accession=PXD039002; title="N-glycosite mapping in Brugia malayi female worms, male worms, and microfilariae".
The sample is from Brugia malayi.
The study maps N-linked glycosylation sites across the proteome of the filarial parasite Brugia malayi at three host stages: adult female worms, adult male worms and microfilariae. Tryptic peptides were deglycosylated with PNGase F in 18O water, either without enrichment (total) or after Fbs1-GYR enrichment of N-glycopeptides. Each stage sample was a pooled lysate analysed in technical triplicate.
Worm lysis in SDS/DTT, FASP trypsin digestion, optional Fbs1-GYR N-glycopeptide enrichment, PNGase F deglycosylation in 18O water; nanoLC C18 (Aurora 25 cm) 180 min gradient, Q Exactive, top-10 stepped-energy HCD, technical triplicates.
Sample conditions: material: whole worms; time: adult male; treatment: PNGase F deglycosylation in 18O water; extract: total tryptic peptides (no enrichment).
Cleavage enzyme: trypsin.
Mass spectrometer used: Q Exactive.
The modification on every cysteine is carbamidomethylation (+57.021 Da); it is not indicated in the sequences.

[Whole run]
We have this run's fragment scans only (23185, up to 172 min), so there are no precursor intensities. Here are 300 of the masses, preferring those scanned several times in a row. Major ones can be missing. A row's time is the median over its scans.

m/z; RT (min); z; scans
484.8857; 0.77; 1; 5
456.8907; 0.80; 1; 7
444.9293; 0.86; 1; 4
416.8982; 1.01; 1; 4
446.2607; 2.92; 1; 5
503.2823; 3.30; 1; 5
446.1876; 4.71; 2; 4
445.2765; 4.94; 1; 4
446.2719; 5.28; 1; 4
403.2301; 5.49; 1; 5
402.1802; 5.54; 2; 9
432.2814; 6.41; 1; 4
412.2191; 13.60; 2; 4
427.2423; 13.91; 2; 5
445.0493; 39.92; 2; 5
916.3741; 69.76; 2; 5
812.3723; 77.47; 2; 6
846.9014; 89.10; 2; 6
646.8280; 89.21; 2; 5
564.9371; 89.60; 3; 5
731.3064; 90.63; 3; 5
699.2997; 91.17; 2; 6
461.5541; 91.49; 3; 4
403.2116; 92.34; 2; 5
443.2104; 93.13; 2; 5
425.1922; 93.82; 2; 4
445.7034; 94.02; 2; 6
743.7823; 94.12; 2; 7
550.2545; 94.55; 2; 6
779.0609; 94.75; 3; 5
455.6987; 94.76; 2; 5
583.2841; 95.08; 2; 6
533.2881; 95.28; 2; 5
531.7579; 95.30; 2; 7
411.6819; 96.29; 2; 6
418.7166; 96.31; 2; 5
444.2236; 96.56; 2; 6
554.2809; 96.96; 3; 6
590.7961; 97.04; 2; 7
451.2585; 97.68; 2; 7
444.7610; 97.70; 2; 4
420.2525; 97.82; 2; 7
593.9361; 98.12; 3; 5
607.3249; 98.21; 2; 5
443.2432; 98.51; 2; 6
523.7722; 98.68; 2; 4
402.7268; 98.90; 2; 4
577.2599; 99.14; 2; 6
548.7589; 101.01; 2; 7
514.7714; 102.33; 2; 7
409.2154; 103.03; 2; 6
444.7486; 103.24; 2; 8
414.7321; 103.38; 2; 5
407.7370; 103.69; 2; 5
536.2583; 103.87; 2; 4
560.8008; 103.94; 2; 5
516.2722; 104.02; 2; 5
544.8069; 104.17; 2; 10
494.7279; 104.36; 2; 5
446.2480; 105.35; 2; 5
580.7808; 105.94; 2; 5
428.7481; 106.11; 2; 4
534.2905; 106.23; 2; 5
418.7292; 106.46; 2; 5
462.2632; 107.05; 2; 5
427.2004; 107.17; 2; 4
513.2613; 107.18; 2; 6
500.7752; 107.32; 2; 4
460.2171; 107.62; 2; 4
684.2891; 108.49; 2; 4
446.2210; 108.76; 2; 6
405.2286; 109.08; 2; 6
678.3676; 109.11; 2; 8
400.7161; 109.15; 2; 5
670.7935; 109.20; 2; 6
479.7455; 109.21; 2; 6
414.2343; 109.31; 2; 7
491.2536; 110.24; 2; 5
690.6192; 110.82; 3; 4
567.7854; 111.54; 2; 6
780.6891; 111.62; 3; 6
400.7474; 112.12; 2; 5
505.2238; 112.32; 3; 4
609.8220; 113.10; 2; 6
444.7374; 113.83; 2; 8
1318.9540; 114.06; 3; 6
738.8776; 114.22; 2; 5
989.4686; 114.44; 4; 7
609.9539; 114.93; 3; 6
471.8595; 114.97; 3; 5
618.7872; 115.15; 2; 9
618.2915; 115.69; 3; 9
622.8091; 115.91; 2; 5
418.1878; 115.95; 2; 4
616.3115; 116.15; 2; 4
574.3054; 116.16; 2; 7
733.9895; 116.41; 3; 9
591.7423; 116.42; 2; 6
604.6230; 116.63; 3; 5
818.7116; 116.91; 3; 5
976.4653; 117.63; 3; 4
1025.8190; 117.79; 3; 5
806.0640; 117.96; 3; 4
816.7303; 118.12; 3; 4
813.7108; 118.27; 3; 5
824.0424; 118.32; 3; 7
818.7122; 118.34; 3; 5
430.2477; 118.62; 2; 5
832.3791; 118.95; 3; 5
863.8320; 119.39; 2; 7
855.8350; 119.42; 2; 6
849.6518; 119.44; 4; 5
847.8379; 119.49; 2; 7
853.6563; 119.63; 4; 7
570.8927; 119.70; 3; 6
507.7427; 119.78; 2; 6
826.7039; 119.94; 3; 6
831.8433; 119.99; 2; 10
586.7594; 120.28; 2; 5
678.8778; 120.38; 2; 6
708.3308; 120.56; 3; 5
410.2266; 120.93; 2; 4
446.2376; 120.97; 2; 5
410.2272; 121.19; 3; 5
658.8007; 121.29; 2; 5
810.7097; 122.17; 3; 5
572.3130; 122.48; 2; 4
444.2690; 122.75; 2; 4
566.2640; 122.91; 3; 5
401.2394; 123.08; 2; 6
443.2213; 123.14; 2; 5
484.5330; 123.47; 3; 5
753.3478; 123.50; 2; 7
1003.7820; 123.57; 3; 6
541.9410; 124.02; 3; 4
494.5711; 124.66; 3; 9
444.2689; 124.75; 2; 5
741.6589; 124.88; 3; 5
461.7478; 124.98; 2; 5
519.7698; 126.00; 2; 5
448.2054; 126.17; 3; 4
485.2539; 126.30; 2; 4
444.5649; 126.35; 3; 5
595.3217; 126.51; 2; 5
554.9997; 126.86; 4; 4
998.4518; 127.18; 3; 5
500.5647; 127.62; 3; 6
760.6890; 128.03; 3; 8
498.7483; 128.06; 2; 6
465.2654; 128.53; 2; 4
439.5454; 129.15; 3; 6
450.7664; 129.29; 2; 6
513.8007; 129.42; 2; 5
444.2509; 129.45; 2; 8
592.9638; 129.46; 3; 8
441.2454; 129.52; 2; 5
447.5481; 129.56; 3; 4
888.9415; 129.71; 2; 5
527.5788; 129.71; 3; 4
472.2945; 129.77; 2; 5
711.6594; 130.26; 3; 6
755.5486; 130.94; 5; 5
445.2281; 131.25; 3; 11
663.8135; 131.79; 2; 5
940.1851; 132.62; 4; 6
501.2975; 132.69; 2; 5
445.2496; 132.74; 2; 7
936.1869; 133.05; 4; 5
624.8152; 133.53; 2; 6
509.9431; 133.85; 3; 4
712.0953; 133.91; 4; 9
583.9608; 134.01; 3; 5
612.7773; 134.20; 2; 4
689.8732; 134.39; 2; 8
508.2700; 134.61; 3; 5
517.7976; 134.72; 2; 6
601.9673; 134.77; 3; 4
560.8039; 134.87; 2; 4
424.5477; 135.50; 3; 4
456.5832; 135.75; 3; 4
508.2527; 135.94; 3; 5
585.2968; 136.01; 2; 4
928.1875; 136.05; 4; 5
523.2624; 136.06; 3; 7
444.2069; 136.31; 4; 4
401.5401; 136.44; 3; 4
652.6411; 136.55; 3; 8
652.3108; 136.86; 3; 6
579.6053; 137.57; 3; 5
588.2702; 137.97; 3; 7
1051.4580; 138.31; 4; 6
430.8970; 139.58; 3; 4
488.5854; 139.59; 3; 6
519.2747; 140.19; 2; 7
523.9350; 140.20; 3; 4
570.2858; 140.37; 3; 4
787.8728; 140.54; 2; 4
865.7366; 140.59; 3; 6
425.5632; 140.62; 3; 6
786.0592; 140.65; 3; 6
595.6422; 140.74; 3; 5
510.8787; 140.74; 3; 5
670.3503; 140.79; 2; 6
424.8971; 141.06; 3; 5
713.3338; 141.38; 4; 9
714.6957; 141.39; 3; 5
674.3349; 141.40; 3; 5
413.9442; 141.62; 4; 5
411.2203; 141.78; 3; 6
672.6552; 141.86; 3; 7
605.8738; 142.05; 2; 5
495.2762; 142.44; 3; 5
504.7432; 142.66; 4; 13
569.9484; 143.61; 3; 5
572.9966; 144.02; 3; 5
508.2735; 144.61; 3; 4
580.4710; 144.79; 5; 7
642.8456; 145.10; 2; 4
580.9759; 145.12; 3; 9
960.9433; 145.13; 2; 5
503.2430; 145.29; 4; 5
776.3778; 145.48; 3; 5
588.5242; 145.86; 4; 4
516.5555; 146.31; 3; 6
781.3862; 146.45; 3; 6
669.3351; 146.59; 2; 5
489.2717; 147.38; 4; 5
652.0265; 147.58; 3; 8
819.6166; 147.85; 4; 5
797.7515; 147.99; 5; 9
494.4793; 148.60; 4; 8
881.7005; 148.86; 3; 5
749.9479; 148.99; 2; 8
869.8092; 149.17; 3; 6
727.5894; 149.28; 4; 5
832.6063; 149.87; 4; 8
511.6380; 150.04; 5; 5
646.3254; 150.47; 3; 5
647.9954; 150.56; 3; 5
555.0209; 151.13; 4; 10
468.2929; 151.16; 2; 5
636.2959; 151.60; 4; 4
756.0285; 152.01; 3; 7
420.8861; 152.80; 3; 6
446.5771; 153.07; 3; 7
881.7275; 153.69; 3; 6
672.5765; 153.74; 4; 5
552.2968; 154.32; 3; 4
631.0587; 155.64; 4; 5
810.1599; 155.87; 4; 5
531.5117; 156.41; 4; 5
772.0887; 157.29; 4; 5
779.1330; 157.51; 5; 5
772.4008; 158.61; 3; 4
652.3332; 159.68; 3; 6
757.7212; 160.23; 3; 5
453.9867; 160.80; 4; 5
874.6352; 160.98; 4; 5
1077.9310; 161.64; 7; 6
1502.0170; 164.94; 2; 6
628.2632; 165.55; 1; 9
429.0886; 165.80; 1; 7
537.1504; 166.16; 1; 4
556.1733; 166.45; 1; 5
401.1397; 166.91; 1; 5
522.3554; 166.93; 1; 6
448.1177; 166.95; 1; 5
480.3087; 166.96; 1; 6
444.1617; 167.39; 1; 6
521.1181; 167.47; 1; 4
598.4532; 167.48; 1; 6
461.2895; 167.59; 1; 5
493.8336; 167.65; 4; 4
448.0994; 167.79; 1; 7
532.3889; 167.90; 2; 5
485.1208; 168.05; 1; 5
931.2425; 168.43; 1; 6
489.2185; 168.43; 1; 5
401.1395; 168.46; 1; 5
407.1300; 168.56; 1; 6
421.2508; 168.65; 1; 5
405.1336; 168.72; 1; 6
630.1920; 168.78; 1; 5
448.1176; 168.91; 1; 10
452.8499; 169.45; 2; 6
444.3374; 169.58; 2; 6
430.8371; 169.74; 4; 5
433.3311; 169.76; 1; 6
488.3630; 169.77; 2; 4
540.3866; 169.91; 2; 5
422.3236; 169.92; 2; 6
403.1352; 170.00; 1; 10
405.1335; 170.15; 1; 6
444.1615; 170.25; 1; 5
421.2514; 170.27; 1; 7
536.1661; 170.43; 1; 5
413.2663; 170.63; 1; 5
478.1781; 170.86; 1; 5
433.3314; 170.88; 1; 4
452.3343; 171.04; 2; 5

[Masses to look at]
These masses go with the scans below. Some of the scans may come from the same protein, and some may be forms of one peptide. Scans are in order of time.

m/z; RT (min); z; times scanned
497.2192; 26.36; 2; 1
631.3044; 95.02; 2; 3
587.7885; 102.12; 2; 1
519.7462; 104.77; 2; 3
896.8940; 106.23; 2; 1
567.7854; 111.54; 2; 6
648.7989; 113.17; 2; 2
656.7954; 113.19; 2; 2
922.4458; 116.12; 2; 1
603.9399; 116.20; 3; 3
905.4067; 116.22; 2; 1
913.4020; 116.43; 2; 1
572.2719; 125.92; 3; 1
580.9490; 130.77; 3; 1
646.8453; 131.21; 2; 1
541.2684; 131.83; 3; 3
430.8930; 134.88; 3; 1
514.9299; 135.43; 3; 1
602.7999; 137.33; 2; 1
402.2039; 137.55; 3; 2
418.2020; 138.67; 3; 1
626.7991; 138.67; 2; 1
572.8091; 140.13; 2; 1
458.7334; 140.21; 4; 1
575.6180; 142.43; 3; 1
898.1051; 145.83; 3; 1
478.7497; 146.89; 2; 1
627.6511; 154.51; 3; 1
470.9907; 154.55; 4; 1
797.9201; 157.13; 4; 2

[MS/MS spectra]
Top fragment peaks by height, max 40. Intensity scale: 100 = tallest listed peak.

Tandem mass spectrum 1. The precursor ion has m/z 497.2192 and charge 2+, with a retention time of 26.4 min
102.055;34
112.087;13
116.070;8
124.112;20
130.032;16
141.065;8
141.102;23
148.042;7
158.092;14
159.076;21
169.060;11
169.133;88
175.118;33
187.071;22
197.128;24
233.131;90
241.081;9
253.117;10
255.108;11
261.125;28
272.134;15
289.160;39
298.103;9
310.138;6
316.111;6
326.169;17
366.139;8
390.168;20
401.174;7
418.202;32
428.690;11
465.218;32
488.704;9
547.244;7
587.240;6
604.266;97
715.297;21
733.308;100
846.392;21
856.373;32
Candidate sequences:
1. M(ox)LEGEENR - 0.99
Assigned peaks: 733.31 is y6 | 604.27 is y5 | 233.13 is a2 | 289.16 is y2 | 102.06 is imm(E) | 175.12 is y1 | 465.22 is precursor-CH4SO^2 | 418.20 is y3 | 261.13 is b2 | 197.13 is b2-CH4SO | 187.07 is EG internal | 846.39 is y7 | 159.08 is EG-CO internal | 715.30 is y6-H2O | 390.17 is b3 | 326.17 is b3-CH4SO | 272.13 is y2-NH3 | 158.09 is y1-NH3 | 112.09 is imm(R-NH3) | 169.06 is EG-H2O internal | 298.10 is EGE-H2O internal | 488.70 is precursor-NH3^2 | 401.17 is y3-NH3 | 547.24 is y4 | 587.24 is y5-NH3 | 316.11 is EGE internal

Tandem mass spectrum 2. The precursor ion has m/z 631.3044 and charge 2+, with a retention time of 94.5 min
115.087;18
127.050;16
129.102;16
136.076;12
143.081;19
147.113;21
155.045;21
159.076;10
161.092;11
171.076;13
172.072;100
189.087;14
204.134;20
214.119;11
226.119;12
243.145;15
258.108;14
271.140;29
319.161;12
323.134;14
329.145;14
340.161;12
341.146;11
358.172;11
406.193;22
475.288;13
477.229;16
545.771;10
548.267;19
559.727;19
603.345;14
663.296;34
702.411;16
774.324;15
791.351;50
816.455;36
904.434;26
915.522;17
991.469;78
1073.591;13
Candidate sequences:
1. GNVSIQDAASDGK - 0.99
Assigned peaks: 172.07 is b2 | 991.47 is y10 | 791.35 is y8 | 663.30 is y7 | 271.14 is b3 | 904.43 is y9 | 406.19 is y4 | 147.11 is y1 | 155.05 is b2-NH3 | 204.13 is y2 | 143.08 is AA internal | 548.27 is y6 | 115.09 is AA-CO internal | 129.10 is y1-H2O | 477.23 is y5 | 243.15 is a3 | 774.32 is y8-NH3 | 258.11 is DAA internal | 340.16 is b4-H2O | 319.16 is y3 | 214.12 is NV internal | 358.17 is b4 | 341.15 is b4-NH3 | 159.08 is AS internal | 545.77 is y11^2

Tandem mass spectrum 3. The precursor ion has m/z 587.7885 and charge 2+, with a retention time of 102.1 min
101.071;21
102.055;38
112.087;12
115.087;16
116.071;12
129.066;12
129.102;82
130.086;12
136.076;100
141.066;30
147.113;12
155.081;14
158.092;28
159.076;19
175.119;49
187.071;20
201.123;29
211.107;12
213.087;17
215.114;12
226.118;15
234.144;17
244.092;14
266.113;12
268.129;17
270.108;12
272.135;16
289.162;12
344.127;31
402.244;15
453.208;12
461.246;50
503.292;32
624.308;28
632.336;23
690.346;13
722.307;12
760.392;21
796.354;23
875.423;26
Candidate sequences:
1. ADLDQETLNR - 0.99
Assigned peaks: 175.12 is y1 | 102.06 is imm(E) | 503.29 is y4 | 158.09 is y1-NH3 | 875.42 is y7 | 632.34 is y5 | 760.39 is y6 | 101.07 is imm(Q) | 187.07 is b2 | 159.08 is a2 | 272.14 is y2-NH3 | 402.24 is y3 | 112.09 is imm(R-NH3) | 289.16 is y2

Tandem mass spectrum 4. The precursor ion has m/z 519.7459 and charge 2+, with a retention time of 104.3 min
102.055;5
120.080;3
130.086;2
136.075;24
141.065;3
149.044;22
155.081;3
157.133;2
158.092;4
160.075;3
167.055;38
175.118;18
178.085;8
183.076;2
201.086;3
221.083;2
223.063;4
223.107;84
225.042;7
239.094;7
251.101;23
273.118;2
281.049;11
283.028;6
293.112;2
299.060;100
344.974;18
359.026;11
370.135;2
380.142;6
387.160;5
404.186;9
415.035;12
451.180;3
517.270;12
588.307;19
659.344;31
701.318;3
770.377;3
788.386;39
Candidate sequences:
1. SYEAALNDR - 0.99
Assigned peaks: 223.11 is a2 | 788.39 is y7 | 659.34 is y6 | 136.08 is imm(Y) | 251.10 is b2 | 588.31 is y5 | 175.12 is y1 | 517.27 is y4 | 404.19 is y3 | 380.14 is b3 | 102.06 is imm(E) | 387.16 is y3-NH3 | 158.09 is y1-NH3 | 770.38 is y7-H2O | 201.09 is EA internal | 451.18 is b4 | 273.12 is y2-NH3 | 293.11 is YE internal | 183.08 is EA-H2O internal

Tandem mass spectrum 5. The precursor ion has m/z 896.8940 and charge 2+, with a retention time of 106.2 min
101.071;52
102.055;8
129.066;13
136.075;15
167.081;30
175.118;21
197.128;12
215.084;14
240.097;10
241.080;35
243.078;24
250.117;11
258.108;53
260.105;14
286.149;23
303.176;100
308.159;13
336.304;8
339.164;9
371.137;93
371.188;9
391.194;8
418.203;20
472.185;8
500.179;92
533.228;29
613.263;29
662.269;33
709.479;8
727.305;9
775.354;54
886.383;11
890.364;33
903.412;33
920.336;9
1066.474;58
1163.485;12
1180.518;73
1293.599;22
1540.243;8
Candidate sequences:
1. (pyro)-QMQELNYQLEDDQR - 0.99
Assigned peaks: 303.18 is y2 | 371.14 is b3 | 500.18 is b4 | 1180.52 is y9 | 1066.47 is y8 | 775.35 is y6 | 258.11 is QE internal | 101.07 is imm(Q) | 662.27 is y5 | 903.41 is y7 | 890.36 is b7 | 533.23 is y4 | 613.26 is b5 | 243.08 is b2 | 286.15 is y2-NH3 | 1293.60 is y10 | 175.12 is y1 | 418.20 is y3 | 136.08 is imm(Y) | 260.11 is MQ internal | 215.08 is a2 | 1163.49 is y9-NH3 | 886.38 is y7-NH3 | 240.10 is QE-H2O internal | 727.31 is b6 | 371.19 is QEL internal | 391.19 is LNY internal | 102.06 is imm(E) | 472.19 is a4

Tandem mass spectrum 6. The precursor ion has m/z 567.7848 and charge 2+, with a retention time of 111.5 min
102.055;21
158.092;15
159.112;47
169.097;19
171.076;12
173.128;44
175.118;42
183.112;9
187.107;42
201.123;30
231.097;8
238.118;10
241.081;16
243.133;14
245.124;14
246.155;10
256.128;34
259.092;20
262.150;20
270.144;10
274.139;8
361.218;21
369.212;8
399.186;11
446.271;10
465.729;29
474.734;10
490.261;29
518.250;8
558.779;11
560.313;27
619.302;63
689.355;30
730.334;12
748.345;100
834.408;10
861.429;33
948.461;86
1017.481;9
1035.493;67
Candidate sequences:
1. VSSLEEEVSR - 0.99
Assigned peaks: 748.35 is y6 | 948.46 is y8 | 1035.49 is y9 | 619.30 is y5 | 159.11 is a2 | 173.13 is SL-CO internal | 175.12 is y1 | 187.11 is b2 | 256.13 is b3-H2O | 861.43 is y7 | 201.12 is SL internal | 465.73 is y8-H2O^2 | 490.26 is y4 | 361.22 is y3 | 102.06 is imm(E) | 259.09 is EE internal | 262.15 is y2 | 169.10 is b2-H2O | 241.08 is EE-H2O internal | 158.09 is y1-NH3 | 245.12 is y2-NH3 | 243.13 is LE internal | 730.33 is y6-H2O | 558.78 is precursor-H2O^2 | 474.73 is y8^2 | 1017.48 is y9-H2O | 183.11 is SL-H2O internal | 231.10 is EE-CO internal | 369.21 is b4-H2O | 274.14 is b3 | 518.25 is y9^2

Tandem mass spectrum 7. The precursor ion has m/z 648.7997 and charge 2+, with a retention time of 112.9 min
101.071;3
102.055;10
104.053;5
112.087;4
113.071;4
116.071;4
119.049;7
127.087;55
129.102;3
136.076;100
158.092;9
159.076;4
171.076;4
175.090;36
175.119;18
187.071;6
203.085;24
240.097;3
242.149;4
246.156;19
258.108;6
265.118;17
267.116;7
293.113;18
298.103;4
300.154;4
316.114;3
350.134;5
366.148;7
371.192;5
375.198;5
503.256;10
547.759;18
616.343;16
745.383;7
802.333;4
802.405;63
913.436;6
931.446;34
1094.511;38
Candidate sequences:
1. AMYEGELQEAR - 0.99
Assigned peaks: 136.08 is imm(Y) | 802.41 is y7 | 1094.51 is y9 | 175.09 is a2 | 931.45 is y8 | 203.09 is b2 | 246.16 is y2 | 293.11 is YE internal | 547.76 is y9^2 | 175.12 is y1 | 265.12 is YE-CO internal | 616.34 is y5 | 503.26 is y4 | 102.06 is imm(E) | 158.09 is y1-NH3 | 366.15 is b3 | 745.38 is y6 | 187.07 is EG internal | 258.11 is QE internal | 913.44 is y8-H2O | 375.20 is y3 | 104.05 is imm(M) | 371.19 is ELQ internal | 350.13 is YEG internal | 242.15 is LQ internal | 300.15 is GEL internal | 112.09 is imm(R-NH3) | 298.10 is EGE-H2O internal | 159.08 is EG-CO internal | 316.11 is EGE internal | 101.07 is imm(Q) | 240.10 is QE-H2O internal

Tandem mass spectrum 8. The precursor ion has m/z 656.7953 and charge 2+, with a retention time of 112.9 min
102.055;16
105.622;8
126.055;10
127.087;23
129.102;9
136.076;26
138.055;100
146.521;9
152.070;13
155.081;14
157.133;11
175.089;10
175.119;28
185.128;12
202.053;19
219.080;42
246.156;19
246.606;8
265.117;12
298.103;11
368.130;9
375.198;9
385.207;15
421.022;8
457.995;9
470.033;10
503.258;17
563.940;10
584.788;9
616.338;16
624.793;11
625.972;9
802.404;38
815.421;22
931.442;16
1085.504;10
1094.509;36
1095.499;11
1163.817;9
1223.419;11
Against scan 7, the neutral mass is about 15.99 Da heavier. Recurring here: that scan's y1, y2, y3, y4, y5, y7, y8 and y9. Moved by the same mass: that scan's b2 to 219.08.
Candidate sequences:
1. AM(ox)YEGELQEAR - 0.99
Assigned peaks: 219.08 is b2 | 802.40 is y7 | 1094.51 is y9 | 175.12 is y1 | 136.08 is imm(Y) | 246.16 is y2 | 503.26 is y4 | 102.06 is imm(E) | 616.34 is y5 | 931.44 is y8 | 155.08 is b2-CH4SO | 624.79 is precursor-CH4SO^2 | 375.20 is y3

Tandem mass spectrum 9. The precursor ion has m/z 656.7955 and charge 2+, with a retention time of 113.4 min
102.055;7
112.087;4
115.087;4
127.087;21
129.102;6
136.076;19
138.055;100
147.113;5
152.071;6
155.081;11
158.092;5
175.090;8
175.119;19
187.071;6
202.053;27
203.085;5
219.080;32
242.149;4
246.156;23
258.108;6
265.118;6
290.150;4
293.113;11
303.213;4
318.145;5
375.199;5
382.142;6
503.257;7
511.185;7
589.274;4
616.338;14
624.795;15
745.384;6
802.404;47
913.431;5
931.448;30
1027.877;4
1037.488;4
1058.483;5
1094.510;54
The same precursor as scan 8. Recurring here: that scan's y1, y2, y3, y4, y5, y7, y8 and y9.
Candidate sequences:
1. AM(ox)YEGELQEAR - 0.99
Assigned peaks: 1094.51 is y9 | 802.40 is y7 | 219.08 is b2 | 931.45 is y8 | 246.16 is y2 | 175.12 is y1 | 136.08 is imm(Y) | 624.80 is precursor-CH4SO^2 | 616.34 is y5 | 155.08 is b2-CH4SO | 293.11 is YE internal | 102.06 is imm(E) | 511.19 is b4 | 503.26 is y4 | 187.07 is EG internal | 382.14 is b3 | 745.38 is y6 | 265.12 is YE-CO internal | 258.11 is QE internal | 375.20 is y3 | 913.43 is y8-H2O | 158.09 is y1-NH3 | 318.15 is b3-CH4SO | 242.15 is LQ internal | 112.09 is imm(R-NH3)

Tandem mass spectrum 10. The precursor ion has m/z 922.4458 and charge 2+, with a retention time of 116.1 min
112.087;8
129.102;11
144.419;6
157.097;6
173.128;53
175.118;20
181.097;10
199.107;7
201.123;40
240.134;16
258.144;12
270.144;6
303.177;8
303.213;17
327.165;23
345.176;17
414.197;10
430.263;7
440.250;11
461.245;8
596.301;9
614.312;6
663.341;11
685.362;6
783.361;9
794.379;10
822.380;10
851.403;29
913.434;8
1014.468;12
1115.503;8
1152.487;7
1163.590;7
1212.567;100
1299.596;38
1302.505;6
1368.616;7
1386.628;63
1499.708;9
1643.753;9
Candidate sequences:
1. TVGSISSPTYGMTTATGGR - 0.99
Assigned peaks: 1212.57 is y12 | 1386.63 is y14 | 173.13 is a2 | 201.12 is b2 | 1299.60 is y13 | 851.40 is y9 | 327.17 is b4-H2O | 175.12 is y1 | 345.18 is b4 | 240.13 is b3-H2O | 258.14 is b3 | 1014.47 is y10 | 663.34 is y7 | 129.10 is VG-CO internal | 440.25 is b5-H2O | 181.10 is PT-H2O internal | 794.38 is y8 | 822.38 is y17^2 | 1643.75 is y17 | 1499.71 is y15 | 913.43 is precursor-H2O^2 | 1115.50 is y11 | 112.09 is imm(R-NH3) | 461.25 is y5 | 199.11 is PT internal | 1368.62 is y14-H2O | 614.31 is b7-H2O | 157.10 is VG internal

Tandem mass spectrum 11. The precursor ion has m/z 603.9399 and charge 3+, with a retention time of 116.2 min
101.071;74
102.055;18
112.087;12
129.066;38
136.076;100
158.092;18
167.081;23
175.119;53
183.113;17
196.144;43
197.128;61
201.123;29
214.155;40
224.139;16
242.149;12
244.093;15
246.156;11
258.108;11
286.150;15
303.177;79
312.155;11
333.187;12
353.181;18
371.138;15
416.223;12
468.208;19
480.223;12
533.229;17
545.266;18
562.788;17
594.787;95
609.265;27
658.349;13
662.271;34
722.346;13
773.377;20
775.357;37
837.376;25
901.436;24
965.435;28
Against scan 5, this peptide measures about 17.02 Da heavier. Recurring here: that scan's y1, y2, y4, y5 and y6.
Candidate sequences:
1. QMQELNYQLEDDQR - 0.90
Assigned peaks: 136.08 is imm(Y) | 303.18 is y2 | 101.07 is a1 | 175.12 is y1 | 775.36 is y6 | 662.27 is y5 | 158.09 is y1-NH3 | 102.06 is imm(E) | 533.23 is y4 | 371.14 is b3-NH3 | 286.15 is y2-NH3 | 112.09 is imm(R-NH3)
Likely also present: QIQDLEM(ox)SAR/2 at m/z 603.79, with 242.15 is b2 | 246.16 is y2 | 333.19 is y3 | 480.22 is y4 | 609.27 is y5 | 722.35 is y6 | 837.38 is y7 | 965.44 is y8

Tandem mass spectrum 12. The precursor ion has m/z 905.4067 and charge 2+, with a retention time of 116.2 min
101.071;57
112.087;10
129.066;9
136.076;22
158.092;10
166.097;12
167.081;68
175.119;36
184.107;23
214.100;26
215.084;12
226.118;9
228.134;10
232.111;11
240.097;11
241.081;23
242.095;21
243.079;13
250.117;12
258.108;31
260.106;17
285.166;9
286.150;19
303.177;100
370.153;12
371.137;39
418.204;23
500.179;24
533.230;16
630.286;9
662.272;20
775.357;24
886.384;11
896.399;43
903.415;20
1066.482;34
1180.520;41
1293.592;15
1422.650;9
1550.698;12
The same neutral mass as scan 11, in a different charge state and at about the same time. The peaks in common include scan 11's y1, y2, y4, y5 and y6.
Candidate sequences:
1. QMQELNYQLEDDQR - 0.99
Assigned peaks: 303.18 is y2 | 101.07 is a1 | 896.40 is precursor-H2O^2 | 1180.52 is y9 | 371.14 is b3-NH3 | 175.12 is y1 | 1066.48 is y8 | 258.11 is QE internal | 775.36 is y6 | 500.18 is b4-NH3 | 418.20 is y3 | 136.08 is imm(Y) | 242.10 is b2-H2O | 903.42 is y7 | 662.27 is y5 | 286.15 is y2-NH3 | 260.11 is b2 | 533.23 is y4 | 243.08 is b2-NH3 | 370.15 is b3-H2O | 1550.70 is y12 | 240.10 is QE-H2O internal | 886.38 is y7-NH3 | 232.11 is a2 | 112.09 is imm(R-NH3) | 158.09 is y1-NH3 | 228.13 is LN internal | 285.17 is y2-H2O | 1422.65 is y11 | 630.29 is b5

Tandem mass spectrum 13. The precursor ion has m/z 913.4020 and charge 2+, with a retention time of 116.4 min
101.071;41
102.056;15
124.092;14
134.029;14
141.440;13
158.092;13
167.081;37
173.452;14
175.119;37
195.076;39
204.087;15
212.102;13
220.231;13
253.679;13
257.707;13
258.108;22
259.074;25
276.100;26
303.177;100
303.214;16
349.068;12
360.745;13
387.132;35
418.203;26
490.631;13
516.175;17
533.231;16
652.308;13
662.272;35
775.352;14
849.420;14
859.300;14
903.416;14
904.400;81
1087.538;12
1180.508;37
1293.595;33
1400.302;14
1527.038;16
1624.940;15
Against scan 12, the neutral mass is about 15.99 Da heavier. Recurring here: that scan's y1, y2, y3, y4, y5, y6 and y7. Moved by the same mass: scan 12's b2 to 276.10.
Candidate sequences:
1. QM(ox)QELNYQLEDDQR - 0.99
Assigned peaks: 303.18 is y2 | 904.40 is precursor-H2O^2 | 101.07 is a1 | 175.12 is y1 | 662.27 is y5 | 387.13 is b3-NH3 | 276.10 is b2 | 418.20 is y3 | 259.07 is b2-NH3 | 258.11 is QE internal | 516.18 is b4-NH3 | 533.23 is y4 | 102.06 is imm(E) | 903.42 is y7 | 775.35 is y6 | 212.10 is b2-CH4SO | 158.09 is y1-NH3

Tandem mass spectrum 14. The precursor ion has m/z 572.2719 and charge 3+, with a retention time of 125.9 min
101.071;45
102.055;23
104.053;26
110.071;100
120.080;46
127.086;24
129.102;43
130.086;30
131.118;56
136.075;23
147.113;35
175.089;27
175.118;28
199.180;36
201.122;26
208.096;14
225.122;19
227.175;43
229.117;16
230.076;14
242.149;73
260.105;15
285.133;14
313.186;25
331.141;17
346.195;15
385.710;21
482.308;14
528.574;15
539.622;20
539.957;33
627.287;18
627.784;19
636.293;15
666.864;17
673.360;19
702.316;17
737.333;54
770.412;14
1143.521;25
Candidate sequences:
1. LQAMQGSSDADEHVVK - 0.90
Assigned peaks: 110.07 is imm(H) | 242.15 is b2 | 737.33 is y14^2 | 101.07 is imm(Q) | 129.10 is y1-H2O | 147.11 is y1 | 130.09 is y1-NH3 | 104.05 is imm(M) | 313.19 is b3 | 1143.52 is y11 | 102.06 is imm(E) | 225.12 is b2-NH3 | 627.78 is y12-NH3^2 | 627.29 is y12-H2O^2 | 331.14 is QAM internal | 636.29 is y12^2 | 482.31 is y4

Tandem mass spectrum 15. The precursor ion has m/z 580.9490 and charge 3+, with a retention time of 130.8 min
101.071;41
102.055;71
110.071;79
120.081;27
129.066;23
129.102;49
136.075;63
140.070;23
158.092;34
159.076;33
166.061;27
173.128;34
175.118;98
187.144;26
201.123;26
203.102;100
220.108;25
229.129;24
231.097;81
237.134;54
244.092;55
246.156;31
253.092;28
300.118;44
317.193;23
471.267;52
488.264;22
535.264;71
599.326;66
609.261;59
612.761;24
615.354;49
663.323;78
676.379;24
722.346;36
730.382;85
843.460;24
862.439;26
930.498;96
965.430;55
Candidate sequences:
1. VHDQEINELQAM(ox)AAR - 0.99
Assigned peaks: 175.12 is y1 | 110.07 is imm(H) | 663.32 is y6 | 102.06 is imm(E) | 535.26 is y5 | 599.33 is y6-CH4SO | 609.26 is b5 | 965.43 is b8 | 237.13 is b2 | 471.27 is y5-CH4SO | 101.07 is imm(Q) | 722.35 is b6 | 158.09 is y1-NH3 | 246.16 is y2 | 229.13 is y2-NH3 | 317.19 is y3

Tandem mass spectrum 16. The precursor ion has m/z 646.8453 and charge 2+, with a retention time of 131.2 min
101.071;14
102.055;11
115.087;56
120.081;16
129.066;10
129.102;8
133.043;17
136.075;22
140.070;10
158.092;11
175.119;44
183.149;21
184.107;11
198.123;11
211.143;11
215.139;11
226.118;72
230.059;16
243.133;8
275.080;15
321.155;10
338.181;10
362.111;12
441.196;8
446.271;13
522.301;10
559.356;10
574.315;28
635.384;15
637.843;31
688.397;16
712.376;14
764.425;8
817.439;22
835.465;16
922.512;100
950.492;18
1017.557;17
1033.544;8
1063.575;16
Candidate sequences:
1. QTLDAEIAIYR - 0.99
Assigned peaks: 175.12 is y1 | 637.84 is precursor-H2O^2 | 136.08 is imm(Y) | 950.49 is y8 | 1063.58 is y9 | 835.47 is y7 | 635.38 is y5 | 101.07 is a1 | 158.09 is y1-NH3 | 102.06 is imm(E) | 338.18 is y2 | 522.30 is y4 | 321.16 is y2-NH3 | 441.20 is b4-NH3 | 764.43 is y6
Likely also present: CNSLEEISALR/2 at m/z 646.32, with 275.08 is b2 | 362.11 is b3 | 446.27 is y4 | 559.36 is y5 | 688.40 is y6 | 817.44 is y7 | 1017.56 is y9

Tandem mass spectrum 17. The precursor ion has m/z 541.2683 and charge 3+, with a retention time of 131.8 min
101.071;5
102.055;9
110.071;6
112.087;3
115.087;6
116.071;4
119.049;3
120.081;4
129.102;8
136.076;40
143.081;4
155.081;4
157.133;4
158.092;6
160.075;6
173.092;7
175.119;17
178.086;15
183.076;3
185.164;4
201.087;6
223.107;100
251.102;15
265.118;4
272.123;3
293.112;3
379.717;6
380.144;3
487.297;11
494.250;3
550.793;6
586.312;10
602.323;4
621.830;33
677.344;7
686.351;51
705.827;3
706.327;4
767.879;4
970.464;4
Relative to scan 4, this peptide measures about 583.31 Da heavier. The peaks in common include that scan's b2, b3 and y1.
Candidate sequences:
1. SYEAALNDRDAQIR - 0.99
Assigned peaks: 223.11 is a2 | 686.35 is y12^2 | 136.08 is imm(Y) | 621.83 is y11^2 | 175.12 is y1 | 251.10 is b2 | 487.30 is y4 | 586.31 is y10^2 | 102.06 is imm(E) | 173.09 is EA-CO internal | 677.34 is y12-H2O^2 | 115.09 is AA-CO internal | 550.79 is y9^2 | 379.72 is y6^2 | 158.09 is y1-NH3 | 201.09 is EA internal | 101.07 is imm(Q) | 143.08 is AA internal | 970.46 is y8-NH3 | 265.12 is YE-CO internal | 602.32 is y5 | 767.88 is y13^2 | 272.12 is EAA internal | 380.14 is b3 | 112.09 is imm(R-NH3) | 183.08 is EA-H2O internal | 494.25 is y8^2 | 293.11 is YE internal

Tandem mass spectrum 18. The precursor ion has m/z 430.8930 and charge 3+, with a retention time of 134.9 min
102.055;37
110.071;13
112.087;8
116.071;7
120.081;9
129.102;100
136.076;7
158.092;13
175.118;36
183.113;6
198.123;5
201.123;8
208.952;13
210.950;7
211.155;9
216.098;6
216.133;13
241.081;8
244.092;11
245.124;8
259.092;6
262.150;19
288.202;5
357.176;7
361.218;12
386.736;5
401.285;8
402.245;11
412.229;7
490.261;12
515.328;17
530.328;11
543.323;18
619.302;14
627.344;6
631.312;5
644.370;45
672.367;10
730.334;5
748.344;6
Compared with scan 6, the neutral mass is about 156.10 Da heavier. The peaks in common include that scan's y1, y2, y3, y4, y5 and y6.
Candidate sequences:
1. RVSSLEEEVSR - 0.99
Assigned peaks: 644.37 is a6 | 102.06 is imm(E) | 175.12 is y1 | 262.15 is y2 | 543.32 is b5 | 515.33 is a5 | 619.30 is y5 | 158.09 is y1-NH3 | 490.26 is y4 | 361.22 is y3 | 672.37 is b6 | 120.08 is b2-NH3^2 | 112.09 is imm(R-NH3) | 245.12 is y2-NH3 | 412.23 is b4-H2O | 748.34 is y6 | 730.33 is y6-H2O

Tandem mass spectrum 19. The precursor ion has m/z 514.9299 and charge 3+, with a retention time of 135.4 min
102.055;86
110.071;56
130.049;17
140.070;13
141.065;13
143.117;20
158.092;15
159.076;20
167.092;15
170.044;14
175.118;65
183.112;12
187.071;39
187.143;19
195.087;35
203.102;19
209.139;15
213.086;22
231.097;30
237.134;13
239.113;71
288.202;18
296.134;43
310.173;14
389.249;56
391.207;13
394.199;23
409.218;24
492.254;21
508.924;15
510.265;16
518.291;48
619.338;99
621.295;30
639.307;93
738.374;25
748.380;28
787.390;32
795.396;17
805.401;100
Candidate sequences:
1. THGLTEVGETETIR - 0.99
Assigned peaks: 805.40 is y7 | 619.34 is y5 | 639.31 is b6 | 102.06 is imm(E) | 239.11 is b2 | 175.12 is y1 | 110.07 is imm(H) | 389.25 is y3 | 518.29 is y4 | 296.13 is b3 | 187.07 is GE internal | 195.09 is HG internal | 787.39 is y7-H2O | 621.30 is b6-H2O | 231.10 is TE internal | 748.38 is y6 | 738.37 is b7 | 409.22 is b4 | 394.20 is y7-H2O^2 | 213.09 is TE-H2O internal | 492.25 is b5-H2O | 159.08 is GE-CO internal | 203.10 is TE-CO internal | 288.20 is y2 | 795.40 is b8 | 510.27 is b5 | 508.92 is precursor-H2O^3 | 167.09 is HG-CO internal | 158.09 is y1-NH3 | 310.17 is y5^2 | 391.21 is b4-H2O

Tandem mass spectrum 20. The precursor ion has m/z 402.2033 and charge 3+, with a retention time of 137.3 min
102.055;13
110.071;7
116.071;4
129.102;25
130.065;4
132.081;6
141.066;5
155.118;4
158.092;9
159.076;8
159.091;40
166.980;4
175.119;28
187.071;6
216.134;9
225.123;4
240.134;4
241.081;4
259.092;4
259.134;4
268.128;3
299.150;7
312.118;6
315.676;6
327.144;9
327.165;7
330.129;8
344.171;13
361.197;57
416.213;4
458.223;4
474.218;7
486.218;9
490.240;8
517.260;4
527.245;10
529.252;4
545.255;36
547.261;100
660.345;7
Candidate sequences:
1. SKEEAIGEWR - 0.99
Assigned peaks: 547.26 is y4 | 361.20 is y2 | 159.09 is imm(W) | 545.26 is b5 | 175.12 is y1 | 344.17 is y2-NH3 | 102.06 is imm(E) | 527.25 is b5-H2O | 216.13 is b2 | 158.09 is y1-NH3 | 159.08 is GE-CO internal | 490.24 is y3 | 330.13 is EEA internal | 660.35 is y5 | 327.17 is b3-H2O | 474.22 is b4 | 187.07 is GE internal | 312.12 is EEA-H2O internal | 517.26 is a5 | 241.08 is EE-H2O internal | 529.25 is y4-H2O | 458.22 is KEEA internal | 259.09 is EE internal

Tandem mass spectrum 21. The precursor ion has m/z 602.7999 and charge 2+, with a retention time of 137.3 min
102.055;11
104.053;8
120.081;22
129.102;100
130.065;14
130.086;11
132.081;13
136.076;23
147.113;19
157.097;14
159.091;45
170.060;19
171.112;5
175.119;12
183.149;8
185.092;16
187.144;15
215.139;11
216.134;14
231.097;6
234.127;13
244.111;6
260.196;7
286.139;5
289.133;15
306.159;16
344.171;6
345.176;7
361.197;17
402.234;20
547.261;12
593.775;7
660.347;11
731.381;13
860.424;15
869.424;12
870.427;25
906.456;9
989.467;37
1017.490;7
Same neutral mass as scan 20, at another charge and at about the same time. Shared peaks include scan 20's b2, y1, y2, y4 and y5.
Candidate sequences:
1. SKEEAIGEWR - 0.99
Assigned peaks: 159.09 is imm(W) | 989.47 is y8 | 361.20 is y2 | 860.42 is y7 | 216.13 is b2 | 731.38 is y6 | 175.12 is y1 | 547.26 is y4 | 102.06 is imm(E) | 660.35 is y5 | 345.18 is b3 | 344.17 is y2-NH3

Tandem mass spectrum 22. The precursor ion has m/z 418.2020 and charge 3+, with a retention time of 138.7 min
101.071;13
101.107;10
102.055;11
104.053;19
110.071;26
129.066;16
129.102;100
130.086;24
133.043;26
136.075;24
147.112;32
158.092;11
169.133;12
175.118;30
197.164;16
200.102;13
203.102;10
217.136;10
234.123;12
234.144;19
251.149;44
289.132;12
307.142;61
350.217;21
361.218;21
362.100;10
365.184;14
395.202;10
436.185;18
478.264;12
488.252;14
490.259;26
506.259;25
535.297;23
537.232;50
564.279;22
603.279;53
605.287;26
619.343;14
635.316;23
Candidate sequences:
1. KLMDDLTECK - 0.99
Assigned peaks: 129.10 is y1-H2O | 307.14 is y2 | 603.28 is b5 | 537.23 is y4 | 147.11 is y1 | 133.04 is imm(C(cam)) | 130.09 is y1-NH3 | 104.05 is imm(M) | 436.19 is y3 | 488.25 is b4 | 289.13 is y2-H2O | 102.06 is imm(E) | 101.11 is a1 | 362.10 is MDD internal
Likely also present: LHVANIDESVR/3 at m/z 418.23, with 175.12 is y1 | 251.15 is b2 | 350.22 is b3 | 361.22 is y3 | 490.26 is y4 | 535.30 is b5 | 605.29 is y5

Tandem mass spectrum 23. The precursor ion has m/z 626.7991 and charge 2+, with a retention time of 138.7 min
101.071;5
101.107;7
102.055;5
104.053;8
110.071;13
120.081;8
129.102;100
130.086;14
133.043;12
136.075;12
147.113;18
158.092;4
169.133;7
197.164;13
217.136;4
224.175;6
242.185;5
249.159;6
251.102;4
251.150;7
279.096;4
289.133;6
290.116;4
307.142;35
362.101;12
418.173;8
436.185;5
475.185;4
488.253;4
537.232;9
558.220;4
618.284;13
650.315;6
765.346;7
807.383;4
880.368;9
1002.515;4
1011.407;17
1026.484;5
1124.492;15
The same neutral mass as scan 22, at another charge and at about the same time. Shared peaks include that scan's b4, y1, y2, y3 and y4.
Candidate sequences:
1. KLMDDLTECK - 0.99
Assigned peaks: 129.10 is y1-H2O | 307.14 is y2 | 147.11 is y1 | 1011.41 is y8 | 1124.49 is y9 | 130.09 is y1-NH3 | 618.28 is precursor-NH3^2 | 362.10 is MDD internal | 133.04 is imm(C(cam)) | 880.37 is y7 | 537.23 is y4 | 104.05 is imm(M) | 418.17 is y3-H2O | 101.11 is a1 | 765.35 is y6 | 650.32 is y5 | 289.13 is y2-H2O | 224.18 is b2-H2O | 102.06 is imm(E) | 242.19 is b2 | 436.19 is y3 | 488.25 is b4 | 290.12 is y2-NH3 | 475.19 is LMDD internal

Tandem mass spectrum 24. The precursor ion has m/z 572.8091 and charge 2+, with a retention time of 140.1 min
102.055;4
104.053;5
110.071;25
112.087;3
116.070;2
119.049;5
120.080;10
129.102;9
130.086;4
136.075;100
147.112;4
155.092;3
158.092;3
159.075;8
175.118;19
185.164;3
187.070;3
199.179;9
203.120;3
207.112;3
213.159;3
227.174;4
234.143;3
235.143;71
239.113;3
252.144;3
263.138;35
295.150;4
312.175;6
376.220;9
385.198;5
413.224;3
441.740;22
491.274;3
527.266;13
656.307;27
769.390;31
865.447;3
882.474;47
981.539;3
Candidate sequences:
1. YVLLENTHR - 0.99
Assigned peaks: 136.08 is imm(Y) | 235.14 is a2 | 882.47 is y7 | 263.14 is b2 | 769.39 is y6 | 656.31 is y5 | 110.07 is imm(H) | 441.74 is y7^2 | 175.12 is y1 | 527.27 is y4 | 376.22 is b3 | 199.18 is LL-CO internal | 312.18 is y2 | 385.20 is y6^2 | 295.15 is y2-NH3 | 227.17 is LL internal | 102.06 is imm(E) | 158.09 is y1-NH3 | 981.54 is y8 | 213.16 is VL internal | 413.22 is y3 | 185.16 is VL-CO internal | 491.27 is y8^2 | 239.11 is TH internal | 112.09 is imm(R-NH3) | 865.45 is y7-NH3

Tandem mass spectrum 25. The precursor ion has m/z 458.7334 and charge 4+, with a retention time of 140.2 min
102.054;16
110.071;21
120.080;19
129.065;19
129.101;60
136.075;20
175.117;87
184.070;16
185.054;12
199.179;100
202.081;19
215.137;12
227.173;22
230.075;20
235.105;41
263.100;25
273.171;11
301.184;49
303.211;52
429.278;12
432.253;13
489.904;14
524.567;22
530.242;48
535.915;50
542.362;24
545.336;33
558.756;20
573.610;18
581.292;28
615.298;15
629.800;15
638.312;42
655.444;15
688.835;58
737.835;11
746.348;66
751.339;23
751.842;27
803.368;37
Candidate sequences:
1. IINDTNSEREDLEKR - 0.99
Assigned peaks: 199.18 is a2 | 175.12 is y1 | 746.35 is y12^2 | 688.84 is y11^2 | 303.21 is y2 | 535.92 is y13^3 | 638.31 is y10^2 | 803.37 is y13^2 | 545.34 is y4 | 581.29 is y9^2 | 227.17 is b2 | 230.08 is ND internal | 202.08 is NS internal | 573.61 is y14^3 | 102.05 is imm(E) | 184.07 is NS-H2O internal | 629.80 is y10-NH3^2 | 432.25 is y3 | 737.84 is y12-NH3^2 | 273.17 is y4^2
Likely also present: DFILKPGK/2 at m/z 459.28, with 263.10 is b2 | 301.18 is y3 | 429.28 is y4 | 542.36 is y5 | 655.44 is y6

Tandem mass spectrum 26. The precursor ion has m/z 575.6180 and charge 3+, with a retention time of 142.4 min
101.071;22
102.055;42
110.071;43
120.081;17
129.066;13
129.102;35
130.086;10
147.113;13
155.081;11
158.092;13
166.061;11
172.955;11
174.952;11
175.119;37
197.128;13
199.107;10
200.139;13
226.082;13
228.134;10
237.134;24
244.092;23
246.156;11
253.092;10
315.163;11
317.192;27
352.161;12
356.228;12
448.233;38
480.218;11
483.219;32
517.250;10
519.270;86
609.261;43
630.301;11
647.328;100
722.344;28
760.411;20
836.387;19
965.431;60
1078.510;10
Compared with scan 15, this peptide measures about 15.99 Da lighter. The peaks in common include that scan's b2, b5, b6, b8, y1, y2 and y3. Moved by the same mass: that scan's y5 to 519.27, y6 to 647.33.
Candidate sequences:
1. VHDQEINELQAMAAR - 0.99
Assigned peaks: 647.33 is y6 | 519.27 is y5 | 965.43 is b8 | 110.07 is imm(H) | 609.26 is b5 | 102.06 is imm(E) | 448.23 is y4 | 175.12 is y1 | 483.22 is b8^2 | 722.34 is b6 | 317.19 is y3 | 237.13 is b2 | 244.09 is DQ internal | 101.07 is imm(Q) | 760.41 is y7 | 836.39 is b7 | 200.14 is IN-CO internal | 158.09 is y1-NH3 | 352.16 is b3 | 480.22 is b4 | 246.16 is y2 | 630.30 is y6-NH3 | 1078.51 is b9 | 228.13 is IN internal | 253.09 is HD internal

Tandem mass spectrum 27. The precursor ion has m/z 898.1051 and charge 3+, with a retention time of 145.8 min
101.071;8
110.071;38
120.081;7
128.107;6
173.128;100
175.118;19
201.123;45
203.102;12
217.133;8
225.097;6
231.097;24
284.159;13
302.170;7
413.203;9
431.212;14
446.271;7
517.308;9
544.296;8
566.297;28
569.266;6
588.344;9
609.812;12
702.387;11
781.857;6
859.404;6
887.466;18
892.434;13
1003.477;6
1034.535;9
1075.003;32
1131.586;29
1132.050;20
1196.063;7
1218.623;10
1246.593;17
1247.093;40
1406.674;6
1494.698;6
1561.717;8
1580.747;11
Candidate sequences:
1. TVTEIGSSSLHSSGMSPFGQNAASAIR - 0.99
Assigned peaks: 173.13 is a2 | 201.12 is b2 | 1247.09 is y25^2 isotope | 110.07 is imm(H) | 1075.00 is y22^2 | 1131.59 is y11 | 566.30 is y11^2 | 231.10 is TE internal | 175.12 is y1 | 887.47 is y9 | 1246.59 is y25^2 | 431.21 is b4 | 892.43 is precursor-NH3^3 | 284.16 is b3-H2O | 203.10 is TE-CO internal | 609.81 is y12^2 | 702.39 is y7 | 1580.75 is y16 | 1218.62 is y12 | 588.34 is y6 | 413.20 is b4-H2O | 1034.54 is y10 | 517.31 is y5 | 101.07 is imm(Q) | 544.30 is b5 | 1561.72 is b16 | 446.27 is y4 | 120.08 is imm(F) | 1196.06 is y24^2 | 302.17 is b3 | 225.10 is HS internal | 1406.67 is y14 | 859.40 is y17^2

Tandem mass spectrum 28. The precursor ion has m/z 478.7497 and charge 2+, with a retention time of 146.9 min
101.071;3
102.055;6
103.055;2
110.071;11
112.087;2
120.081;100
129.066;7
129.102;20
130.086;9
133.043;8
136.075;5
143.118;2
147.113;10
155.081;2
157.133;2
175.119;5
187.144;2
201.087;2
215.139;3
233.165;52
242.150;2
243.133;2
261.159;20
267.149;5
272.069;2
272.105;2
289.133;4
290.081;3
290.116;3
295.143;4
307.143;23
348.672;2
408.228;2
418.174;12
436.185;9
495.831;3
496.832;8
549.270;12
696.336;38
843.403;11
Candidate sequences:
1. LFFLECK - 0.99
Assigned peaks: 120.08 is imm(F) | 233.17 is a2 | 696.34 is y5 | 307.14 is y2 | 129.10 is y1-H2O | 261.16 is b2 | 418.17 is y3-H2O | 549.27 is y4 | 843.40 is y6 | 147.11 is y1 | 436.19 is y3 | 130.09 is y1-NH3 | 133.04 is imm(C(cam)) | 102.06 is imm(E) | 267.15 is FF-CO internal | 289.13 is y2-H2O | 295.14 is FF internal | 290.08 is EC internal | 215.14 is LE-CO internal | 290.12 is y2-NH3 | 348.67 is y5^2 | 408.23 is b3 | 243.13 is LE internal | 272.07 is EC-H2O internal

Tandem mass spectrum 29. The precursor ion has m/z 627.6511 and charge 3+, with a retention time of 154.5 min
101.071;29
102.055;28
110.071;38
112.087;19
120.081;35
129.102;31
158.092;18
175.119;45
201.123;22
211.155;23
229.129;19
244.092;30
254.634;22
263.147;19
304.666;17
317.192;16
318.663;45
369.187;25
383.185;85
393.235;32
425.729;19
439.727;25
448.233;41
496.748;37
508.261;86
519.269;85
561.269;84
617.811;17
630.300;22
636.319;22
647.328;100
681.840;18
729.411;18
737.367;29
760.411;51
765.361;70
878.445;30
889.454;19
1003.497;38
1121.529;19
Against scan 26, this peptide measures about 156.10 Da heavier. Shared peaks include scan 26's y1, y3, y4, y5, y6 and y7. Moved by the same mass: scan 26's b2 to 393.24 (b3 here), b3 to 508.26 (b4 here), b4 to 636.32 (b5 here), b5 to 765.36 (b6 here), b6 to 878.45 (b7 here).
Candidate sequences:
1. RVHDQEINELQAMAAR - 0.99
Assigned peaks: 647.33 is y6 | 508.26 is b4 | 519.27 is y5 | 383.19 is b6^2 | 561.27 is b9^2 | 765.36 is b6 | 760.41 is y7 | 318.66 is b5^2 | 175.12 is y1 | 448.23 is y4 | 1003.50 is y9 | 110.07 is imm(H) | 496.75 is b8^2 | 120.08 is b2-NH3^2 | 393.24 is b3 | 878.45 is b7 | 244.09 is DQ internal | 737.37 is a6 | 101.07 is imm(Q) | 102.06 is imm(E) | 439.73 is b7^2 | 636.32 is b5 | 630.30 is y6-NH3 | 254.63 is b4^2 | 889.45 is y8 | 112.09 is imm(R-NH3) | 1121.53 is b9 | 229.13 is y2-NH3 | 681.84 is b11^2 | 158.09 is y1-NH3 | 617.81 is b10^2 | 317.19 is y3

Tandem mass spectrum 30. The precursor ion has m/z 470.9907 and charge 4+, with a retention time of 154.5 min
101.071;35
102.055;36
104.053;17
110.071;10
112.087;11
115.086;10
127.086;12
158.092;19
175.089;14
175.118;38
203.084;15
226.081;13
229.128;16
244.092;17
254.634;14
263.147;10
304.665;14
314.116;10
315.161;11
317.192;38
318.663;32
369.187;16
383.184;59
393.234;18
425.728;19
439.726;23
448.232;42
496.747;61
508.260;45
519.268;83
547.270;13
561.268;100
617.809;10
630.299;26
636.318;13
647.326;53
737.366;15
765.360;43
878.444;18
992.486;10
Same neutral mass as scan 29, at another charge and at about the same time. Shared peaks include scan 29's b8^2, b9^2, b10^2, y1, y3, y4, y5 and y6.
Candidate sequences:
1. RVHDQEINELQAMAAR - 0.99
Assigned peaks: 561.27 is b9^2 | 519.27 is y5 | 496.75 is b8^2 | 383.18 is b6^2 | 647.33 is y6 | 508.26 is b4 | 765.36 is b6 | 448.23 is y4 | 317.19 is y3 | 175.12 is y1 | 102.06 is imm(E) | 101.07 is imm(Q) | 318.66 is b5^2 | 630.30 is y6-NH3 | 439.73 is b7^2 | 158.09 is y1-NH3 | 393.23 is b3 | 878.44 is b7 | 104.05 is imm(M) | 244.09 is DQ internal | 229.13 is y2-NH3 | 203.08 is AM internal | 737.37 is a6 | 175.09 is AM-CO internal | 254.63 is b4^2 | 636.32 is b5 | 112.09 is imm(R-NH3) | 110.07 is imm(H) | 992.49 is b8 | 617.81 is b10^2

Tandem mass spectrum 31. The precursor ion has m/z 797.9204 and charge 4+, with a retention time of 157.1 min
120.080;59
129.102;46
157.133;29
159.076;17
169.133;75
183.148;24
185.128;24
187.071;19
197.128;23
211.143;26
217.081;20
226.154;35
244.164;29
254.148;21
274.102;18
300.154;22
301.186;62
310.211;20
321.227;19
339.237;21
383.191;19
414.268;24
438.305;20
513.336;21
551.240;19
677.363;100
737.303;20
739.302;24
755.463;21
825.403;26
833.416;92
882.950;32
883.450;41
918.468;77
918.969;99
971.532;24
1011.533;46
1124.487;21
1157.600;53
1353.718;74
Candidate sequences:
1. KPIVLDDETPKADENVAPVGESEELVLGPK - 0.90
Assigned peaks: 677.36 is y13^2 | 918.97 is b17^2 isotope | 833.42 is b15^2 | 918.47 is b17^2 | 169.13 is PV-CO internal | 1353.72 is y13 | 301.19 is y3 | 1157.60 is y11 | 129.10 is y1-H2O | 1011.53 is b9 | 883.45 is b16^2 isotope | 226.15 is b2 | 882.95 is b16^2 | 244.16 is y2 | 211.14 is b4-NH3^2 | 414.27 is y4 | 971.53 is y9 | 197.13 is PV internal | 254.15 is PVG internal | 513.34 is y5 | 339.24 is b3 | 755.46 is y7 | 438.31 is b4 | 217.08 is ES internal | 310.21 is PIV internal | 383.19 is PVGE internal | 321.23 is b3-H2O | 187.07 is AD internal | 274.10 is GES internal | 159.08 is AD-CO internal

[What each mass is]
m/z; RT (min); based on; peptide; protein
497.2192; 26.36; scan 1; M(ox)LEGEENR; Uncharacterized protein (A0A4E9F1V6)
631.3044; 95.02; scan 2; GNVSIQDAASDGK; Uncharacterized protein (A0A4E9F1V6)
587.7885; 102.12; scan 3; ADLDQETLNR; Uncharacterized protein (A0A4E9F1V6)
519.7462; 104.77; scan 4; SYEAALNDR; Uncharacterized protein (A0A4E9F1V6)
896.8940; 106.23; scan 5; (pyro)-QMQELNYQLEDDQR; Uncharacterized protein (A0A4E9F1V6)
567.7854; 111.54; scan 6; VSSLEEEVSR; Uncharacterized protein (A0A4E9F1V6)
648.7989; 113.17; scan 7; AMYEGELQEAR; Uncharacterized protein (A0A4E9F1V6)
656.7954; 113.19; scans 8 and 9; AM(ox)YEGELQEAR; Uncharacterized protein (A0A4E9F1V6)
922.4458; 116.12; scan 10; TVGSISSPTYGMTTATGGR; Uncharacterized protein (A0A4E9F1V6)
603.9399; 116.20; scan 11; QMQELNYQLEDDQR; Uncharacterized protein (A0A4E9F1V6)
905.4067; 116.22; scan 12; QMQELNYQLEDDQR; Uncharacterized protein (A0A4E9F1V6)
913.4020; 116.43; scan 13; QM(ox)QELNYQLEDDQR; Uncharacterized protein (A0A4E9F1V6)
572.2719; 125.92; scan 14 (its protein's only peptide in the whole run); LQAMQGSSDADEHVVK; bma-tbca-1 (rests on one peptide)
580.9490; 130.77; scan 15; VHDQEINELQAM(ox)AAR; Uncharacterized protein (A0A4E9F1V6)
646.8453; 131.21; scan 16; QTLDAEIAIYR; Uncharacterized protein (A0A4E9F1V6)
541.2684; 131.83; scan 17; SYEAALNDRDAQIR; Uncharacterized protein (A0A4E9F1V6)
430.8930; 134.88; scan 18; RVSSLEEEVSR; Uncharacterized protein (A0A4E9F1V6)
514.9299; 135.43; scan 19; THGLTEVGETETIR; Uncharacterized protein (A0A4E9F1V6)
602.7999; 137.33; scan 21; SKEEAIGEWR; Uncharacterized protein (A0A4E9F1V6)
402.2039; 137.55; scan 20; SKEEAIGEWR; Uncharacterized protein (A0A4E9F1V6)
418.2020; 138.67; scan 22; KLMDDLTECK; Uncharacterized protein (A0A4E9F1V6)
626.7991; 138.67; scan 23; KLMDDLTECK; Uncharacterized protein (A0A4E9F1V6)
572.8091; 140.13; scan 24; YVLLENTHR; Uncharacterized protein (A0A4E9F1V6)
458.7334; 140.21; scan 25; IINDTNSEREDLEKR; Uncharacterized protein (A0A4E9F1V6)
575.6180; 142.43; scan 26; VHDQEINELQAMAAR; Uncharacterized protein (A0A4E9F1V6)
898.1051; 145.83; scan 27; TVTEIGSSSLHSSGMSPFGQNAASAIR; Uncharacterized protein (A0A4E9F1V6)
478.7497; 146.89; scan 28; LFFLECK; Bma-iftb-1
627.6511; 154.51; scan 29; RVHDQEINELQAMAAR; Uncharacterized protein (A0A4E9F1V6)
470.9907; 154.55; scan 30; RVHDQEINELQAMAAR; Uncharacterized protein (A0A4E9F1V6)
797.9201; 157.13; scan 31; KPIVLDDETPKADENVAPVGESEELVLGPK; Bma-iftb-1

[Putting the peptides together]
- Scans 1, 2, 3, 4, 5, 6, 7, 8, 9, 10, 11, 12, 13, 15, 16, 17, 18, 19, 20, 21, 22, 23, 24, 25, 26, 27, 29 and 30: 19 peptides of Uncharacterized protein (Bm12386, A0A4E9F1V6). These scans cover residues 739-757, 761-787, 841-851, 853-867, 870-879, 916-926, 943-952, 971-986, 1078-1105, 1126-1136, 1138-1145, 1158-1171 and 1189-1220 of its 1301 residues.
- Scans 28 and 31: 2 peptides of Eukaryotic translation initiation factor 2 subunit 2 (Bma-iftb-1, A0A0K0JG92). These scans cover residues 19-48 and 213-219 of its 254 residues.